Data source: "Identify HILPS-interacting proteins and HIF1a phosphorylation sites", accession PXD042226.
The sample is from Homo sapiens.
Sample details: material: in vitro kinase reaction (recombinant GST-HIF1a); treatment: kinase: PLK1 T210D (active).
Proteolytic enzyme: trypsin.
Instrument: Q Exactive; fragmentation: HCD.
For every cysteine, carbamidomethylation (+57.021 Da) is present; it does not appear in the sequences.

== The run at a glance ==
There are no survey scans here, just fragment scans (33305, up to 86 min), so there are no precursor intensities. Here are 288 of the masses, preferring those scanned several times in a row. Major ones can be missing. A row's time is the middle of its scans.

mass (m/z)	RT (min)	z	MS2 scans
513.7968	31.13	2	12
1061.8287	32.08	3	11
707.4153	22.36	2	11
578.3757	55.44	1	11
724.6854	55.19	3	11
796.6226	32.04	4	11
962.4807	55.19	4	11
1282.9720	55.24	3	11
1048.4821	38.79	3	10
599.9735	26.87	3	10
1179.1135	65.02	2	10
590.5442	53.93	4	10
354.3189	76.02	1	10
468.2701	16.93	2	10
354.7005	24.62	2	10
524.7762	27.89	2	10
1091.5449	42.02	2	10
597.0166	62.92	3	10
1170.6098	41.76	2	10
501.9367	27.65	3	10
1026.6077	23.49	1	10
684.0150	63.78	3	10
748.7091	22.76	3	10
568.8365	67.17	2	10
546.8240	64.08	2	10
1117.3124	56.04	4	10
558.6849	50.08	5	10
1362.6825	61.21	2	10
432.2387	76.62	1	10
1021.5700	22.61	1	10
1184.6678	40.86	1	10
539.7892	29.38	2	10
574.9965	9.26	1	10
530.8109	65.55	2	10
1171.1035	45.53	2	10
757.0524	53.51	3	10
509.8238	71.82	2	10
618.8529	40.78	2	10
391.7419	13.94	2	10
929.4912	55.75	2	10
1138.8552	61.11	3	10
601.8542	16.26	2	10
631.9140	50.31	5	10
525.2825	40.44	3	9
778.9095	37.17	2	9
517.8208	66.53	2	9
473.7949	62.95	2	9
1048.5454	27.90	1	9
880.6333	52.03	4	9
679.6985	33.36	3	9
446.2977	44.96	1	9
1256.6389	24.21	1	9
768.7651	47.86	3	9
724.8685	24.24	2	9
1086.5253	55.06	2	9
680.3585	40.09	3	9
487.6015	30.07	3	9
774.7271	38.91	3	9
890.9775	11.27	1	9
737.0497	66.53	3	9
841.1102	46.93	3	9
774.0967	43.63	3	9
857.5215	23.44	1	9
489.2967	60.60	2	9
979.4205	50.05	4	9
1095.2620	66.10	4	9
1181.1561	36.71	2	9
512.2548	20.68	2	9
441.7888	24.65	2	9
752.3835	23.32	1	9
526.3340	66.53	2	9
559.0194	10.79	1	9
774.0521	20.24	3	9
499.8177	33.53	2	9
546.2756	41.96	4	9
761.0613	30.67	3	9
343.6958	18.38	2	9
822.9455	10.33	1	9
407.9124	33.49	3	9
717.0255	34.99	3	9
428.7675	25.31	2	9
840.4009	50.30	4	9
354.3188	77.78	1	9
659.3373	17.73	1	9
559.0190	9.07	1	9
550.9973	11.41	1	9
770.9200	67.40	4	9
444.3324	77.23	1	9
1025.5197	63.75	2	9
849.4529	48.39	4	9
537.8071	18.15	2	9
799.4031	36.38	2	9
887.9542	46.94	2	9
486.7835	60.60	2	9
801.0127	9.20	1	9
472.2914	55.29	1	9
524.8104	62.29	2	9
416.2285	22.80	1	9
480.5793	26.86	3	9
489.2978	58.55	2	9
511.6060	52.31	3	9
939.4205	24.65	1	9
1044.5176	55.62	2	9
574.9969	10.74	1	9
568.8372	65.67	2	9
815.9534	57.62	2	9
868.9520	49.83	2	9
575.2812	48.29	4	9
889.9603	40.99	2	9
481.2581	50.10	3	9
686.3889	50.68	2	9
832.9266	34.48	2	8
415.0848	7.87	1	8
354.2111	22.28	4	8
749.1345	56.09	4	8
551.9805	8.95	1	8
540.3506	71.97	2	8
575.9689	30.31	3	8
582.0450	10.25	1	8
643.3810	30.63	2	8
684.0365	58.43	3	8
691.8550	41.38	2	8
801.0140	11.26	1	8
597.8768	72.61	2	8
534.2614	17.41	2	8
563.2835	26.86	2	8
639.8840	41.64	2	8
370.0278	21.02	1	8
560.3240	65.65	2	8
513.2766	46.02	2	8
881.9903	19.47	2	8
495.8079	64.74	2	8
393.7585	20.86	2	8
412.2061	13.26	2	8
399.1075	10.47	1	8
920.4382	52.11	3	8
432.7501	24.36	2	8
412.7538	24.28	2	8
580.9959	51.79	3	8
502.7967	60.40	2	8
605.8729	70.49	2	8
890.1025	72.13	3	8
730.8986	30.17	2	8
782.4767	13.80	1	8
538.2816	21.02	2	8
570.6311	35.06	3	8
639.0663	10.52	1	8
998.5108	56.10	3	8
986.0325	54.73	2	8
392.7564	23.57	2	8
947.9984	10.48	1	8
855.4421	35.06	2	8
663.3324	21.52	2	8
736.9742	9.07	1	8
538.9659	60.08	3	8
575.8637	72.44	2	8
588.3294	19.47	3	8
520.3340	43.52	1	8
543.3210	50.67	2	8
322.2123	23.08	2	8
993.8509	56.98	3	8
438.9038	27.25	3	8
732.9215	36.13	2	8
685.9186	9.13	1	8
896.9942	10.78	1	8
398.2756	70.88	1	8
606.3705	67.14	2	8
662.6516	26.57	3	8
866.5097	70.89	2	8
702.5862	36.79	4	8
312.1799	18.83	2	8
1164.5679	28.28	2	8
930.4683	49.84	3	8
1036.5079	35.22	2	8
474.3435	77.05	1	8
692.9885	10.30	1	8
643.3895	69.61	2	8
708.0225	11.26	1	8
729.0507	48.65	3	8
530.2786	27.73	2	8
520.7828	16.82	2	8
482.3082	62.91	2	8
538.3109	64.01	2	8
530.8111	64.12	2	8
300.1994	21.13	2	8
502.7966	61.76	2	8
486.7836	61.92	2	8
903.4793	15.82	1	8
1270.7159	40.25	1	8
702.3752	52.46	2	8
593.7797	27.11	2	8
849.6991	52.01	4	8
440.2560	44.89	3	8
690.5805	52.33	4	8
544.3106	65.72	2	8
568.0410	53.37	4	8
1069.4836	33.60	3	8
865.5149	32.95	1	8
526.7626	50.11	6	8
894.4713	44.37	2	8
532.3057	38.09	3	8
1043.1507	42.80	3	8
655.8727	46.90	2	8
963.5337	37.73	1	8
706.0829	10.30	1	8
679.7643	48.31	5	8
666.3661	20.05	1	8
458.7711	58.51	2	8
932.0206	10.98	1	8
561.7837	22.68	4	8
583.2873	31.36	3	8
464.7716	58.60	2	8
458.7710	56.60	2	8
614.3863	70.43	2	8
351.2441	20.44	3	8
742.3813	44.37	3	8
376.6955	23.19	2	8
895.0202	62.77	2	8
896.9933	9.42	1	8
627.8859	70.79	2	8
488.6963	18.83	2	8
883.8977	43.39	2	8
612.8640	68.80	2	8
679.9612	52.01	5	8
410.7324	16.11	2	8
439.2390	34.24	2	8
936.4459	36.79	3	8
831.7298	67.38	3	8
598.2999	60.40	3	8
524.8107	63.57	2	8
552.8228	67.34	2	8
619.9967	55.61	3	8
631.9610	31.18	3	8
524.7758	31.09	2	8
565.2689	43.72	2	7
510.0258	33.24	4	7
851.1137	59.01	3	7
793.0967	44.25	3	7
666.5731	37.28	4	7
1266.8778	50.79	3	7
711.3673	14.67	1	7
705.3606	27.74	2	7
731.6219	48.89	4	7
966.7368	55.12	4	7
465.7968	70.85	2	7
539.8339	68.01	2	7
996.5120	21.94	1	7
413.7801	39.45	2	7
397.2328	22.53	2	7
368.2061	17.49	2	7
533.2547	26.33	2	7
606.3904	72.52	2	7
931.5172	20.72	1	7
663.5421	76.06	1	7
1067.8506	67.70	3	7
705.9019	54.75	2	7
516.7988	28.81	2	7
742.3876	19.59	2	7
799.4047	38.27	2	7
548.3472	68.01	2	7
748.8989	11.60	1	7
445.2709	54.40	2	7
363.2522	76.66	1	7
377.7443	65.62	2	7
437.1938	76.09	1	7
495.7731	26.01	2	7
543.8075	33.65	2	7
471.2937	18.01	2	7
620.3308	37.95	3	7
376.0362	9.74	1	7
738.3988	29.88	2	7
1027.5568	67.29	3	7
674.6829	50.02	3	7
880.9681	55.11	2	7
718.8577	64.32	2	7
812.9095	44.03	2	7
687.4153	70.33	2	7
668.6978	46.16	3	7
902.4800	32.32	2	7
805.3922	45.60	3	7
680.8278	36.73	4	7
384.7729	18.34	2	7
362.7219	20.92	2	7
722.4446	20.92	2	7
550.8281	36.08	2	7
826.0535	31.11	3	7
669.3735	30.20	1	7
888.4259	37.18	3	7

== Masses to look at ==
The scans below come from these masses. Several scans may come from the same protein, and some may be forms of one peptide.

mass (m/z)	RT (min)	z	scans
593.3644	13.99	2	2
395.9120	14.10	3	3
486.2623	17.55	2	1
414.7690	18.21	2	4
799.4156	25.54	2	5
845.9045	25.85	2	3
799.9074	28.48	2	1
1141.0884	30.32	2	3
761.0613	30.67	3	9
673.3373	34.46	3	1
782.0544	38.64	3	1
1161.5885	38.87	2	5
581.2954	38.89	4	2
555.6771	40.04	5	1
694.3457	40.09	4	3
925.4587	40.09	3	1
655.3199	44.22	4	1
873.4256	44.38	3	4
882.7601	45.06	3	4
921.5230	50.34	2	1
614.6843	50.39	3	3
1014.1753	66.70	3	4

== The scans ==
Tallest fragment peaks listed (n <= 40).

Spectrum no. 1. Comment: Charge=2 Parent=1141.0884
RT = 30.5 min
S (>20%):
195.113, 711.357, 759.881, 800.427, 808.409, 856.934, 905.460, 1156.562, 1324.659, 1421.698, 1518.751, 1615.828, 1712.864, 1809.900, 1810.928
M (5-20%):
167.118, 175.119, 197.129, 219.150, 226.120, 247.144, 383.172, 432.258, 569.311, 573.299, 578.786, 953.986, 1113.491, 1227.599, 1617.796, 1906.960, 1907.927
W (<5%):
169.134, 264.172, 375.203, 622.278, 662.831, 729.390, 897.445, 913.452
Sequences that fit:
1) VFQPPPPPPPAPSGDAPAEKER (confident)
Source protein: Neurabin-2 (PPP1R9B, Q96SB3)
Matched peaks:
ion	m/z
internal PP-CO	167.118
y1	175.119
internal PP	195.113
a2	219.150
internal QP	226.120
b2	247.144
b3	375.203
y3	432.258
b5	569.311
y11^2+	578.786
y13^2+	662.831
y14^2+	711.357
y6	729.390
y15^2+	759.881
y7	800.427
y16^2+	808.409
y17^2+	856.934
y8-H2O	897.445
y18^2+	905.460
y19^2+	953.986
y11	1156.562
y12	1227.599
y13	1324.659
y14	1421.698
y15	1518.751
y16	1615.828
y17	1712.864
y18	1809.900
y19	1906.960

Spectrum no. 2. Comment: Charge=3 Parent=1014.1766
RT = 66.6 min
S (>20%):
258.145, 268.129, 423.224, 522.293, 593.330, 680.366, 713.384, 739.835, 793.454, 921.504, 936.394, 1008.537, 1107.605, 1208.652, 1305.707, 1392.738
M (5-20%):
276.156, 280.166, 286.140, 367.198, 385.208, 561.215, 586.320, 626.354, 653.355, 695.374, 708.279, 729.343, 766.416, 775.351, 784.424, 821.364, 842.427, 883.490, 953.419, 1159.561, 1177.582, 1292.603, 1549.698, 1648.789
Sequences that fit:
1) FN[+0.9840]GSTEALDKLDADAVSPTVSQLSAVFEK (fairly confident)
Source protein: Neurabin-2 (PPP1R9B, Q96SB3)
Matched peaks:
ion	m/z
y2-H2O	258.145
y2	276.156
internal DAV	286.140
internal VSPT	385.208
y3	423.224
y4	522.293
y5	593.330
internal PTVSQL	626.354
y12^2+	653.355
y6	680.366
b7	708.279
b14^2+	739.835
b15^2+	775.351
y7	793.454
b8	821.364
y8	921.504
b9	936.394
y9	1008.537
y10	1107.605
b11-H2O	1159.561
b11	1177.582
y11	1208.652
b12	1292.603
y12	1305.707
y13	1392.738
b15	1549.698

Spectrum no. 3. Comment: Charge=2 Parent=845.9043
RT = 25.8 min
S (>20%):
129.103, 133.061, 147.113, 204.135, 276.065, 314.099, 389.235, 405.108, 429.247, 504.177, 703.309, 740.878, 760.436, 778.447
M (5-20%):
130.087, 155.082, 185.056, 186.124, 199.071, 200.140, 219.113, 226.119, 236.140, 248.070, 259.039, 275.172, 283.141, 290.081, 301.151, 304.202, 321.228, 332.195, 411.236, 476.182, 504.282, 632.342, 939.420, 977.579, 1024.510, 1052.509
Sequences that fit: no reliable match

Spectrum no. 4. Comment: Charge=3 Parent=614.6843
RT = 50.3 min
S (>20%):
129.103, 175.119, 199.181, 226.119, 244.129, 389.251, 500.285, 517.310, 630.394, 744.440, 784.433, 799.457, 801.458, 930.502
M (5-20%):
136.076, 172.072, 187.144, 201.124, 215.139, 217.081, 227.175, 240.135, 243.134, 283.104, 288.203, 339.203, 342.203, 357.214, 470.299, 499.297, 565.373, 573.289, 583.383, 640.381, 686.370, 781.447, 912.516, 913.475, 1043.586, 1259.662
Sequences that fit:
1) LLDKISELEGNLQTLR (confident)
Source protein: Neurabin-2 (PPP1R9B, Q96SB3)
Matched peaks:
ion	m/z
internal GN	172.072
y1	175.119
internal TL-CO	187.144
a2	199.181
internal IS	201.124
internal TL	215.139
internal SE	217.081
b2	227.175
internal EL	243.134
internal DK	244.129
y2	288.203
b3	342.203
internal LDK	357.214
y3	389.251
b4	470.299
y4-H2O	499.297
y4-NH3	500.285
y4	517.310
b5-H2O	565.373
b5	583.383
y5	630.394
y6	744.440
b7-H2O	781.447
y7-NH3	784.433
b7	799.457
y7	801.458
y8-NH3	913.475
y8	930.502
y9	1043.586
y11	1259.662

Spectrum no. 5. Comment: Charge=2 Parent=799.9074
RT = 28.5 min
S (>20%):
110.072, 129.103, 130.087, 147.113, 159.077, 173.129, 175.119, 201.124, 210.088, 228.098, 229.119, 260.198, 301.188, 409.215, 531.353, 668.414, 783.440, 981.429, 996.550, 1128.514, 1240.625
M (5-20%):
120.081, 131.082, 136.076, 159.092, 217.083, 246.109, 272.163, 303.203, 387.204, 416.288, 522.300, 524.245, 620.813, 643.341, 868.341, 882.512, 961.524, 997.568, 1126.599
Sequences that fit:
1) ASSLN[+0.9840]ENVDHSALLK (fairly confident)
Source protein: Neurabin-2 (PPP1R9B, Q96SB3)
Matched peaks:
ion	m/z
immonium H	110.072
y1-H2O	129.103
y1-NH3	130.087
a2	131.082
y1	147.113
b2	159.077
internal SL-CO	173.129
internal SL	201.124
b3-H2O	228.098
internal LN[+0.9840]	229.119
b3	246.109
y2	260.198
internal SAL	272.163
y5	531.353
y11^2+	620.813
y6	668.414
y7	783.440
y8	882.512
y9	996.550
y11	1240.625

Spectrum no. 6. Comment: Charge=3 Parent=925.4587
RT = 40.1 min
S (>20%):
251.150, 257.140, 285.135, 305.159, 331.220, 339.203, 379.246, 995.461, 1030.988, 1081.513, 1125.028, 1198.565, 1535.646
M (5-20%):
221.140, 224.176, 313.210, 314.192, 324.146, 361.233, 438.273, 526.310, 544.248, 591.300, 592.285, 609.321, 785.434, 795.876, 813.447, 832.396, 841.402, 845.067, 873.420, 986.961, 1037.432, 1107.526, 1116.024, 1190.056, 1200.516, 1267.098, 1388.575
Sequences that fit:
1) KIHFSTAPIQVFSTYSNEDYDRR (fairly confident)
Source protein: Neurabin-2 (PPP1R9B, Q96SB3)
Matched peaks:
ion	m/z
b2-H2O	224.176
internal IH	251.150
internal HF-CO	257.140
internal HF	285.135
y4^2+	305.159
y2-H2O	313.210
y2-NH3	314.192
y2	331.220
internal PIQ	339.203
b3-H2O	361.233
b3	379.246
internal PIQV	438.273
b4	526.310
y4-H2O	591.300
y4-NH3	592.285
b7	785.434
y21^3+	845.067
y16-NH3^2+	986.961
y16^2+	995.461
y17^2+	1030.988
y8-NH3	1037.432
y18^2+	1081.513
y19-H2O^2+	1116.024
y19^2+	1125.028
y20-NH3^2+	1190.056
y20^2+	1198.565
y21^2+	1267.098
y11-NH3	1388.575
y12-NH3	1535.646

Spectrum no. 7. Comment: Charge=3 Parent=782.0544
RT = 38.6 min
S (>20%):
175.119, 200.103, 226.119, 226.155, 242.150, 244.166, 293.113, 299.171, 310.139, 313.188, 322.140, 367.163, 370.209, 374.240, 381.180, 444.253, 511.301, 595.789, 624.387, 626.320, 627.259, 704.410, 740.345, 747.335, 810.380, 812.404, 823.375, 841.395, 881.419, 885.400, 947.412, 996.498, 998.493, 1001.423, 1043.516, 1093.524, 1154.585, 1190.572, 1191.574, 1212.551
Sequences that fit:
1) SAYEAGIQALKPPDAPGPDEAPK plus a sodium ion in place of a proton (+21.982 Da), site not determined (tentative)
Source protein: Neurabin-2 (PPP1R9B, Q96SB3), if the peptide is right
Matched peaks:
ion	m/z
internal APG	226.119
y2-H2O	226.155
internal AGI	242.150
y2	244.166
internal GIQ	299.171
internal PPD	310.139
internal IQA	313.188
b3	322.140
internal PGPD	367.163
internal AGIQ	370.209
internal PPDA	381.180
y12^2+	595.789
b12^2+	626.320
y11	1093.524
b11	1154.585
y12	1190.572
y12 M+1	1191.574

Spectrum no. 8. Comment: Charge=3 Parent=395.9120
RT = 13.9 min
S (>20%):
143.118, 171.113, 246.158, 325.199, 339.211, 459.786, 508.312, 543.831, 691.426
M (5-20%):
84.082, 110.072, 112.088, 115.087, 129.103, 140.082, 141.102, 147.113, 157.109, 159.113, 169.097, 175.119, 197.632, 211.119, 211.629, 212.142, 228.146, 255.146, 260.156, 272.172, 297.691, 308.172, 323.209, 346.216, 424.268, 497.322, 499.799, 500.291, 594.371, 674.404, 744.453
Sequences that fit:
1) VAPARPPPKPR (confident)
Source protein: Neurabin-2 (PPP1R9B, Q96SB3)
Matched peaks:
ion	m/z
immonium K-NH3	84.082
immonium R-NH3	112.088
internal AP-CO	141.102
a2	143.118
y1-H2O	157.109
internal AP	169.097
b2	171.113
y1	175.119
internal AR	228.146
y2-NH3	255.146
y2	272.172
y5^2+	297.691
internal PPK	323.209
internal PAR	325.199
y9^3+	339.211
y6^2+	346.216
y7^2+	424.268
y8^2+	459.786
y4	497.322
y9-NH3^2+	499.799
y9^2+	508.312
y10^2+	543.831
y5	594.371
y6-NH3	674.404
y6	691.426

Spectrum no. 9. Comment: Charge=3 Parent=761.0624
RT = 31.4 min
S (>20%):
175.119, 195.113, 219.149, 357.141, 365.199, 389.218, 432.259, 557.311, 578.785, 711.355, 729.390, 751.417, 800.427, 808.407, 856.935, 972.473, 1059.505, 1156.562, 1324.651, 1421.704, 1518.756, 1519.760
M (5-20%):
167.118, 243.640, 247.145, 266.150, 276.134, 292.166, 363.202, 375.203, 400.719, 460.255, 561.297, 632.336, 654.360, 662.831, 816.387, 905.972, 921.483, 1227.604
Same neutral mass as scan 1, at another charge. Recurring here: that scan's y12, y13, y13^2+, y14, y14^2+, y15, y16^2+ and y17^2+.
Sequences that fit:
1) VFQPPPPPPPAPSGDAPAEKER (confident)
Source protein: Neurabin-2 (PPP1R9B, Q96SB3)
Matched peaks:
ion	m/z
internal PP-CO	167.118
y1	175.119
internal PP	195.113
a2	219.149
b2	247.145
internal PPA	266.150
internal FQ	276.134
internal PPP	292.166
internal PSGD	357.141
internal PPPA	363.202
y6^2+	365.199
b3	375.203
internal PPPP	389.218
y7^2+	400.719
y3	432.259
internal PPPPA	460.255
internal PPPPPA	557.311
y4	561.297
y11^2+	578.785
y5	632.336
y13^2+	662.831
y14^2+	711.355
y6	729.390
y7	800.427
y16^2+	808.407
y17^2+	856.935
y9	972.473
y10	1059.505
y11	1156.562
y12	1227.604
y13	1324.651
y14	1421.704
y15	1518.756
y15 M+1	1519.760

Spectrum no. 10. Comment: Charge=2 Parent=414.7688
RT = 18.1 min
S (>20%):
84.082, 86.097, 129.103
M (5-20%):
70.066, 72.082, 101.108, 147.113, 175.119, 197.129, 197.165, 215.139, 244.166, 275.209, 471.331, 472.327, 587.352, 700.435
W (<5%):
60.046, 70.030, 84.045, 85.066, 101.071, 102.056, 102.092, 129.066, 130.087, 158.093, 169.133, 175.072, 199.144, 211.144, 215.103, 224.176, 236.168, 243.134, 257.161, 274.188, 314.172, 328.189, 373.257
Sequences that fit:
1) KLDVVVR (confident)
Source protein: Neurabin-2 (PPP1R9B, Q96SB3)
Matched peaks:
ion	m/z
immonium V	72.082
immonium K-NH3	84.082
immonium L/I	86.097
a1	101.108
y1-NH3	158.093
y1	175.119
b2-H2O	224.176
y2-NH3	257.161
y2	274.188
internal DVV	314.172
internal LDV	328.189
y3	373.257
y4	472.327
y5	587.352
y6	700.435

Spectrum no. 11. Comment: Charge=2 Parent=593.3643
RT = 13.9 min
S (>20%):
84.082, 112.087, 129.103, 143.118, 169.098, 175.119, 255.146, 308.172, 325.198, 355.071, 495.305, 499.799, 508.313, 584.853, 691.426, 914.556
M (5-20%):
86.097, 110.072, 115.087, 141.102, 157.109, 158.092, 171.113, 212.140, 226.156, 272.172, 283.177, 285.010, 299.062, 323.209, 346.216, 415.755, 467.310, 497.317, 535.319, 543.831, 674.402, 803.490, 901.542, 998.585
The same neutral mass as scan 8, at another charge and at about the same time. Recurring here: that scan's b2, y1, y2, y4, y6, y6^2+, y9^2+ and y10^2+.
Sequences that fit:
1) VAPARPPPKPR (confident)
Source protein: Neurabin-2 (PPP1R9B, Q96SB3)
Matched peaks:
ion	m/z
immonium K-NH3	84.082
immonium R-NH3	112.087
internal AP-CO	141.102
a2	143.118
y1-H2O	157.109
y1-NH3	158.092
internal AP	169.098
b2	171.113
y1	175.119
internal PK	226.156
y2-NH3	255.146
y2	272.172
internal PPK	323.209
internal PAR	325.198
y6^2+	346.216
y7-NH3^2+	415.755
a5	467.310
b5	495.305
y4	497.317
y9-NH3^2+	499.799
y9^2+	508.313
y10-NH3^2+	535.319
y10^2+	543.831
prec-NH3^2+	584.853
y6-NH3	674.402
y6	691.426
y8-NH3	901.542
b9	914.556
y9-NH3	998.585

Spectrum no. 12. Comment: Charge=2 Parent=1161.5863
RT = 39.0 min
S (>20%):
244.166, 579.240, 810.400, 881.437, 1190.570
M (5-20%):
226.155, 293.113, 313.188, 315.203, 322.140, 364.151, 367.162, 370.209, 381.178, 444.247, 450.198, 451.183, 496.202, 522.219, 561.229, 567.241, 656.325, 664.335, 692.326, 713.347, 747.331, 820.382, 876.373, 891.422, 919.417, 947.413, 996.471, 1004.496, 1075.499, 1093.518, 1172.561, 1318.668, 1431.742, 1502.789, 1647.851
Sequences that fit:
1) SAYEAGIQALKPPDAPGPDEAPK (confident)
Source protein: Neurabin-2 (PPP1R9B, Q96SB3)
Matched peaks:
ion	m/z
y2-H2O	226.155
y2	244.166
internal YE	293.113
internal IQA	313.188
y3	315.203
b3	322.140
internal AYE	364.151
internal PGPD	367.162
internal AGIQ	370.209
internal PPDA	381.178
y4	444.247
b4	451.183
internal PGPDE	496.202
b5	522.219
b6-H2O	561.229
internal PGPDEA	567.241
b6	579.240
y6	656.325
a7	664.335
b7	692.326
y7	713.347
y8	810.400
b8	820.382
y9	881.437
b9	891.422
y10	996.471
b10	1004.496
y11-H2O	1075.499
y11	1093.518
y12-H2O	1172.561
y12	1190.570
y13	1318.668
y14	1431.742
y15	1502.789

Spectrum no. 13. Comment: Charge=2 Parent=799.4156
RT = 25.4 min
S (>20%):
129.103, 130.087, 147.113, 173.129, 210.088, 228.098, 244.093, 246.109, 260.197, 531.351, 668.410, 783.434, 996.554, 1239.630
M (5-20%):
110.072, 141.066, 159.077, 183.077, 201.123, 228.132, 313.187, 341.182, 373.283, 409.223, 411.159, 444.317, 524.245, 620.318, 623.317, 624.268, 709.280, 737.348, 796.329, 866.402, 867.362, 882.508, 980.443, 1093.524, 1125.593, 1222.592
Compared with scan 5, this peptide measures about 0.98 Da lighter. Shared peaks include scan 5's b3, y1, y2, y5, y6, y7, y8 and y9. Shifted by that mass, divided by the ion's charge: scan 5's y11 to 1239.630, y11^2+ to 620.318.
Sequences that fit:
1) ASSLNENVDHSALLK (confident)
Source protein: Neurabin-2 (PPP1R9B, Q96SB3)
Matched peaks:
ion	m/z
immonium H	110.072
y1-H2O	129.103
y1-NH3	130.087
b2-H2O	141.066
y1	147.113
b2	159.077
internal SL-CO	173.129
internal SL	201.123
b3-H2O	228.098
internal LN	228.132
internal NE	244.093
b3	246.109
y2	260.197
b4-H2O	341.182
y3	373.283
internal HSAL	409.223
y4	444.317
y5	531.351
y11^2+	620.318
y6	668.410
y7	783.434
y8	882.508
y9	996.554
y10	1125.593
y11	1239.630

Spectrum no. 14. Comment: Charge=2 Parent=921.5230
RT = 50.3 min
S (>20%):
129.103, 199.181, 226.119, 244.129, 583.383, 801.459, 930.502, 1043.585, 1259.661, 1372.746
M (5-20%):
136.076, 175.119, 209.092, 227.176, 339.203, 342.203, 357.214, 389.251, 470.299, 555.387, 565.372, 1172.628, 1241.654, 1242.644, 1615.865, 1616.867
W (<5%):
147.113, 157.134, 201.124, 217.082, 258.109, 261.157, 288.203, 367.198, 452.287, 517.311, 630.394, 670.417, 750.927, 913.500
The same neutral mass as scan 4, at another charge and at about the same time. The peaks in common include that scan's y2, y3, y4, y5, y7, y8, y9 and y11.
Sequences that fit:
1) LLDKISELEGNLQTLR (confident)
Source protein: Neurabin-2 (PPP1R9B, Q96SB3)
Matched peaks:
ion	m/z
y1	175.119
a2	199.181
internal IS	201.124
internal SE	217.082
b2	227.176
internal DK	244.129
y2	288.203
b3	342.203
internal LDK	357.214
y3	389.251
b4-H2O	452.287
b4	470.299
y4	517.311
a5	555.387
b5-H2O	565.372
b5	583.383
y5	630.394
b6	670.417
y13^2+	750.927
y7	801.459
y8	930.502
y9	1043.585
y10	1172.628
y11-H2O	1241.654
y11-NH3	1242.644
y11	1259.661
y12	1372.746
y14	1615.865
y14 M+1	1616.867

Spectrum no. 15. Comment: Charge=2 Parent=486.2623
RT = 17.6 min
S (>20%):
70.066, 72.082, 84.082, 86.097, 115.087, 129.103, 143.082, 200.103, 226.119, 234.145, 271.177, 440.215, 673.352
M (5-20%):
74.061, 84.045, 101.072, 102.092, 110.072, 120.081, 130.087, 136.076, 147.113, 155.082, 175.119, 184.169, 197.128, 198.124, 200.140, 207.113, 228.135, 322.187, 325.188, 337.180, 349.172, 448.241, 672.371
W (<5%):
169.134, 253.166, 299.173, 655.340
Sequences that fit:
1) AAGVPQVN[+0.9840]SK (confident)
Source protein: Neurabin-2 (PPP1R9B, Q96SB3)
Matched peaks:
ion	m/z
immonium P	70.066
immonium V	72.082
immonium Q-NH3	84.045
immonium K-NH3	84.082
immonium Q	101.072
a2	115.087
y1-H2O	129.103
y1-NH3	130.087
b2	143.082
y1	147.113
internal VP-CO	169.134
internal VP	197.128
internal PQ-CO	198.124
b3	200.103
internal QV-CO	200.140
internal PQ	226.119
internal QV	228.135
y2	234.145
a4	271.177
b4	299.173
internal VPQ	325.188
y6^2+	337.180
y3	349.172
internal PQVN[+0.9840]	440.215
y4	448.241
y6-H2O	655.340
y6	673.352

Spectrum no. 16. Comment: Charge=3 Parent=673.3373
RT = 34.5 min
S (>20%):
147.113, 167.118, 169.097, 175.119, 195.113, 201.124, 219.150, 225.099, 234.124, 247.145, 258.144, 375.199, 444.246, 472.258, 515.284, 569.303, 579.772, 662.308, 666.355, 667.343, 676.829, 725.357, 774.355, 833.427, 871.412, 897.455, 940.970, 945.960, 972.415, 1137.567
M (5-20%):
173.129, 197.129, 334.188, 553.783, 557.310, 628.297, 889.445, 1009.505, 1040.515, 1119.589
Sequences that fit: not identified

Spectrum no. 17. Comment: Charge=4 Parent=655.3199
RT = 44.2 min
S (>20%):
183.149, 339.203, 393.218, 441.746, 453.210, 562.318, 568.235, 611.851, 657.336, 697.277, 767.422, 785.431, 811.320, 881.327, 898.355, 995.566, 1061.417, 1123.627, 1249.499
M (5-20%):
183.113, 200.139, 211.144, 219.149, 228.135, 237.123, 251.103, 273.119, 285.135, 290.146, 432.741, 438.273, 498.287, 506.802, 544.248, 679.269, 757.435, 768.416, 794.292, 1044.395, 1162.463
Sequences that fit:
1) KIHFSTAPIQVFSTYSNEDYDR (confident)
Source protein: Neurabin-2 (PPP1R9B, Q96SB3)
Matched peaks:
ion	m/z
internal PI-CO	183.149
internal QV-CO	200.139
internal PI	211.144
internal QV	228.135
internal YS	251.103
y2-NH3	273.119
internal HF	285.135
y2	290.146
internal PIQ	339.203
b7^2+	393.218
b8-H2O^2+	432.741
internal PIQV	438.273
b8^2+	441.746
y3	453.210
b9^2+	498.287
b10^2+	562.318
y4	568.235
b11^2+	611.851
y5-H2O	679.269
y5	697.277
a7	757.435
b7-H2O	767.422
b7	785.431
y6-NH3	794.292
y6	811.320
y7-NH3	881.327
y7	898.355
b9	995.566
y8-NH3	1044.395
y8	1061.417
b10	1123.627
y9	1162.463
y10	1249.499

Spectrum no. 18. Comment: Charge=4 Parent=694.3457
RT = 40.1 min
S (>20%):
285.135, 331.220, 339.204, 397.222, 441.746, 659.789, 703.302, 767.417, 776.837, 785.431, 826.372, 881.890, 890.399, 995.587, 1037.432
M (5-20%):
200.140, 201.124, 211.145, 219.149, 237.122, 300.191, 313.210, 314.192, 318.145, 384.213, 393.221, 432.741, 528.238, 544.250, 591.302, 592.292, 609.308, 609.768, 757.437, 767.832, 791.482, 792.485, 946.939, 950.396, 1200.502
Against scan 17, this peptide measures about 156.10 Da heavier. Recurring here: scan 17's b7, b7^2+ and b8^2+. Moved by the same mass: that scan's y3 to 609.308 (y4 here).
Sequences that fit:
1) KIHFSTAPIQVFSTYSNEDYDRR (fairly confident)
Source protein: Neurabin-2 (PPP1R9B, Q96SB3)
Matched peaks:
ion	m/z
internal PI	211.145
y6^3+	285.135
y2-H2O	313.210
y2-NH3	314.192
y2	331.220
internal PIQ	339.204
b7-H2O^2+	384.213
b7^2+	393.221
b8-H2O^2+	432.741
b8^2+	441.746
y4-H2O	591.302
y4-NH3	592.292
y4	609.308
y10^2+	659.789
y11^2+	703.302
a7	757.437
b7-H2O	767.417
y12-H2O^2+	767.832
y12^2+	776.837
b7	785.431
y13^2+	826.372
y14-NH3^2+	881.890
y14^2+	890.399
y15^2+	946.939
y7-NH3	950.396
y8-NH3	1037.432
y9-NH3	1200.502

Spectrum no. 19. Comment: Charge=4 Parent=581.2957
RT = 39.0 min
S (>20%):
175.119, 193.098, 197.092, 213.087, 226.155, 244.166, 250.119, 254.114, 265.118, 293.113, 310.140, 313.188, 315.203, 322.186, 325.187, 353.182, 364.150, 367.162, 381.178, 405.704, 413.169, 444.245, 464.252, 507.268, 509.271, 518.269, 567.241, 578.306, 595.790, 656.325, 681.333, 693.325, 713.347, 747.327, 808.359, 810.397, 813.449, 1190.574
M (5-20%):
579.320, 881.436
The same neutral mass as scan 12, at another charge and at about the same time. Recurring here: that scan's y2, y3, y4, y6, y7, y8, y9 and y12.
Sequences that fit:
1) SAYEAGIQALKPPDAPGPDEAPK (fairly confident)
Source protein: Neurabin-2 (PPP1R9B, Q96SB3)
Matched peaks:
ion	m/z
y2-H2O	226.155
y2	244.166
internal PPD	310.140
internal IQA	313.188
y3	315.203
internal AYE	364.150
internal PGPD	367.162
internal PPDA	381.178
y8^2+	405.704
internal PDEA	413.169
y4	444.245
internal PGPDEA	567.241
y12^2+	595.790
y6	656.325
y7	713.347
y8	810.397
y9	881.436
y12	1190.574

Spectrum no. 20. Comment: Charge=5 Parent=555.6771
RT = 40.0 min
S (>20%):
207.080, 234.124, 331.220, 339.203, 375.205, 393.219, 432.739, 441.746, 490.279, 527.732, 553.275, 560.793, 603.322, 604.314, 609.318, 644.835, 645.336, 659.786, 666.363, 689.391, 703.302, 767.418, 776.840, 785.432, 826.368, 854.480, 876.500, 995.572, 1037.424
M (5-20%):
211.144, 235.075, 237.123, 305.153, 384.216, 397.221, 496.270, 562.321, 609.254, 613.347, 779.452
The same neutral mass as scan 18, at another charge and at about the same time. Recurring here: that scan's b7^2+, b8^2+, y2, y4, y10^2+, y11^2+, y12^2+ and y13^2+.
Sequences that fit:
1) KIHFSTAPIQVFSTYSNEDYDRR (confident)
Source protein: Neurabin-2 (PPP1R9B, Q96SB3)
Matched peaks:
ion	m/z
internal PI	211.144
y4^2+	305.153
y2	331.220
internal PIQ	339.203
internal QVF	375.205
b7-H2O^2+	384.216
b7^2+	393.219
b8-H2O^2+	432.739
b8^2+	441.746
y8^2+	527.732
b10^2+	562.321
b16^3+	603.322
y9^2+	609.254
y4	609.318
b5	613.347
y10^2+	659.786
y11^2+	703.302
b7-H2O	767.418
y12^2+	776.840
b7	785.432
y13^2+	826.368
b9	995.572
y8-NH3	1037.424

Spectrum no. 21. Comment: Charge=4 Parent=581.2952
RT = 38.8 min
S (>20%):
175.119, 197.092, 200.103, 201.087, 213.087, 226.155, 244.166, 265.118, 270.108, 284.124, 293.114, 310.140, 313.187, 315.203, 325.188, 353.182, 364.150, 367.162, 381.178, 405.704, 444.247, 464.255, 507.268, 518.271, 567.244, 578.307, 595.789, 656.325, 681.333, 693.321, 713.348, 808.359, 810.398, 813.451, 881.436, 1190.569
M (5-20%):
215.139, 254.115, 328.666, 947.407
Same precursor as scan 19 and at about the same time. Shared peaks include scan 19's y4, y6, y7, y8, y8^2+, y9, y12 and y12^2+.
Sequences that fit:
1) SAYEAGIQALKPPDAPGPDEAPK (fairly confident)
Source protein: Neurabin-2 (PPP1R9B, Q96SB3)
Matched peaks:
ion	m/z
y2-H2O	226.155
y2	244.166
internal GPD	270.108
internal PDA	284.124
internal PPD	310.140
internal IQA	313.187
y3	315.203
y6^2+	328.666
internal AYE	364.150
internal PGPD	367.162
internal PPDA	381.178
y8^2+	405.704
y4	444.247
internal PGPDEA	567.244
y12^2+	595.789
y6	656.325
y7	713.348
y8	810.398
y9	881.436
y12	1190.569

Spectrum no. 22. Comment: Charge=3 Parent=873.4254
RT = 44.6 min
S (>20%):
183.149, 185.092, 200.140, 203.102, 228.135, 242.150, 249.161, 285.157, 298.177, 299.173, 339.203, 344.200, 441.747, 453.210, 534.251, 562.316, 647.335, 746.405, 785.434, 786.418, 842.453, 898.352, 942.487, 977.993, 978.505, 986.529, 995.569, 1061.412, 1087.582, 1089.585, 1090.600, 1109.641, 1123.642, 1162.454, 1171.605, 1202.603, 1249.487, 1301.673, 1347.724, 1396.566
The same neutral mass as scan 17, in a different charge state and at about the same time. The peaks in common include that scan's b9, b10, b10^2+, y3, y7, y8, y9 and y10.
Sequences that fit:
1) KIHFSTAPIQVFSTYSNEDYDR (fairly confident)
Source protein: Neurabin-2 (PPP1R9B, Q96SB3)
Matched peaks:
ion	m/z
internal PIQ	339.203
b8^2+	441.747
y3	453.210
b10^2+	562.316
b7	785.434
y7	898.352
b9	995.569
y8	1061.412
b10	1123.642
y9	1162.454
y10	1249.487
y11	1396.566

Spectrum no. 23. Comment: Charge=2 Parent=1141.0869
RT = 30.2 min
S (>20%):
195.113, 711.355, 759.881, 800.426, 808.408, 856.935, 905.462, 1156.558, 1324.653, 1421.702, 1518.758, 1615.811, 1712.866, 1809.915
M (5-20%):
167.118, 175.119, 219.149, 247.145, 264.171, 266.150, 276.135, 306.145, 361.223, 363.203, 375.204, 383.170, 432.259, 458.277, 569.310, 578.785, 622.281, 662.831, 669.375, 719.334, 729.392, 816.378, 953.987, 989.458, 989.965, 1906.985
Same precursor as scan 1 and at about the same time. The peaks in common include scan 1's y16, y16^2+, y17, y17^2+, y18, y18^2+, y19 and y19^2+.
Sequences that fit:
1) VFQPPPPPPPAPSGDAPAEKER (confident)
Source protein: Neurabin-2 (PPP1R9B, Q96SB3)
Matched peaks:
ion	m/z
internal PP-CO	167.118
y1	175.119
internal PP	195.113
a2	219.149
b2	247.145
internal PPA	266.150
internal FQ	276.135
internal PPPA	363.203
b3	375.204
y3	432.259
b5	569.310
y11^2+	578.785
y13^2+	662.831
y14^2+	711.355
y6	729.392
y15^2+	759.881
y7	800.426
y16^2+	808.408
y17^2+	856.935
y18^2+	905.462
y19^2+	953.987
y11	1156.558
y13	1324.653
y14	1421.702
y15	1518.758
y16	1615.811
y17	1712.866
y18	1809.915
y19	1906.985

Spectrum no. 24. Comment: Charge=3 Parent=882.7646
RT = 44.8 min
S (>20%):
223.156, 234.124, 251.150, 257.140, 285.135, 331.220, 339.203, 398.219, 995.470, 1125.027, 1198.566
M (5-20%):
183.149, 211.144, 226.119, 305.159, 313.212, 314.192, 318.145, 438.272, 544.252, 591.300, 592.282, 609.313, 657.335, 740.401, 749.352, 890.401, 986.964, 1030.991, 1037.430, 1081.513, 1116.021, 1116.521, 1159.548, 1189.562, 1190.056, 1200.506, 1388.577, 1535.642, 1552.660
Compared with scan 20, this peptide measures about 128.08 Da lighter. Shared peaks include that scan's y2, y4 and y4^2+.
Sequences that fit:
1) IHFSTAPIQVFSTYSNEDYDRR (fairly confident)
Source protein: Neurabin-2 (PPP1R9B, Q96SB3)
Matched peaks:
ion	m/z
internal PI-CO	183.149
internal PI	211.144
a2	223.156
b4-H2O^2+	234.124
b2	251.150
internal HF-CO	257.140
internal HF	285.135
y4^2+	305.159
y2-H2O	313.212
y2-NH3	314.192
y2	331.220
internal PIQ	339.203
b3	398.219
internal PIQV	438.272
y4-H2O	591.300
y4-NH3	592.282
y4	609.313
b6	657.335
y14^2+	890.401
y16-NH3^2+	986.964
y16^2+	995.470
y17^2+	1030.991
y8-NH3	1037.430
y18^2+	1081.513
y19-H2O^2+	1116.021
y19-NH3^2+	1116.521
y19^2+	1125.027
y20-H2O^2+	1189.562
y20-NH3^2+	1190.056
y20^2+	1198.566
y11-NH3	1388.577
y12-NH3	1535.642
y12	1552.660

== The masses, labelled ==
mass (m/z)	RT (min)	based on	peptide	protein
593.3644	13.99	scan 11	VAPARPPPKPR	PPP1R9B
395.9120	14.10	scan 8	VAPARPPPKPR	PPP1R9B
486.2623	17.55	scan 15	AAGVPQVN[+0.9840]SK	PPP1R9B
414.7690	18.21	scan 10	KLDVVVR	PPP1R9B
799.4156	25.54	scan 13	ASSLNENVDHSALLK	PPP1R9B
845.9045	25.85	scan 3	not assigned	-
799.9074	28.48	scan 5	ASSLN[+0.9840]ENVDHSALLK	PPP1R9B
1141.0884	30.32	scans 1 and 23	VFQPPPPPPPAPSGDAPAEKER	PPP1R9B
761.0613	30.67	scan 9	VFQPPPPPPPAPSGDAPAEKER	PPP1R9B
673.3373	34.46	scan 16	not assigned	-
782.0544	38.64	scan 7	SAYEAGIQALKPPDAPGPDEAPK with a sodium ion in place of a proton (+21.982 Da); the site is not settled (only a guess)	PPP1R9B, if the peptide is right
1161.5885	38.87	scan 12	SAYEAGIQALKPPDAPGPDEAPK	PPP1R9B
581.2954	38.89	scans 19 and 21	SAYEAGIQALKPPDAPGPDEAPK	PPP1R9B
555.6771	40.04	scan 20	KIHFSTAPIQVFSTYSNEDYDRR	PPP1R9B
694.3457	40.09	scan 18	KIHFSTAPIQVFSTYSNEDYDRR	PPP1R9B
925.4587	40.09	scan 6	KIHFSTAPIQVFSTYSNEDYDRR	PPP1R9B
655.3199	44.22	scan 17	KIHFSTAPIQVFSTYSNEDYDR	PPP1R9B
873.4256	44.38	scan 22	KIHFSTAPIQVFSTYSNEDYDR	PPP1R9B
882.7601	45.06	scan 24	IHFSTAPIQVFSTYSNEDYDRR	PPP1R9B
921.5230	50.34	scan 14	LLDKISELEGNLQTLR	PPP1R9B
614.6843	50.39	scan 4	LLDKISELEGNLQTLR	PPP1R9B
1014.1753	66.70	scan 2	FN[+0.9840]GSTEALDKLDADAVSPTVSQLSAVFEK	PPP1R9B

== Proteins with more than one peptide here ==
- Scans 1, 2, 4, 5, 6, 8, 9, 10, 11, 12, 13, 14, 15, 17, 18, 19, 20, 21, 22, 23 and 24: 11 peptides of Neurabin-2 (PPP1R9B, Q96SB3). These scans cover residues 21-43, 98-112, 182-217, 233-242, 250-271, 283-293, 448-470 and 797-812 of its 817 residues. Scan 7 may belong here too.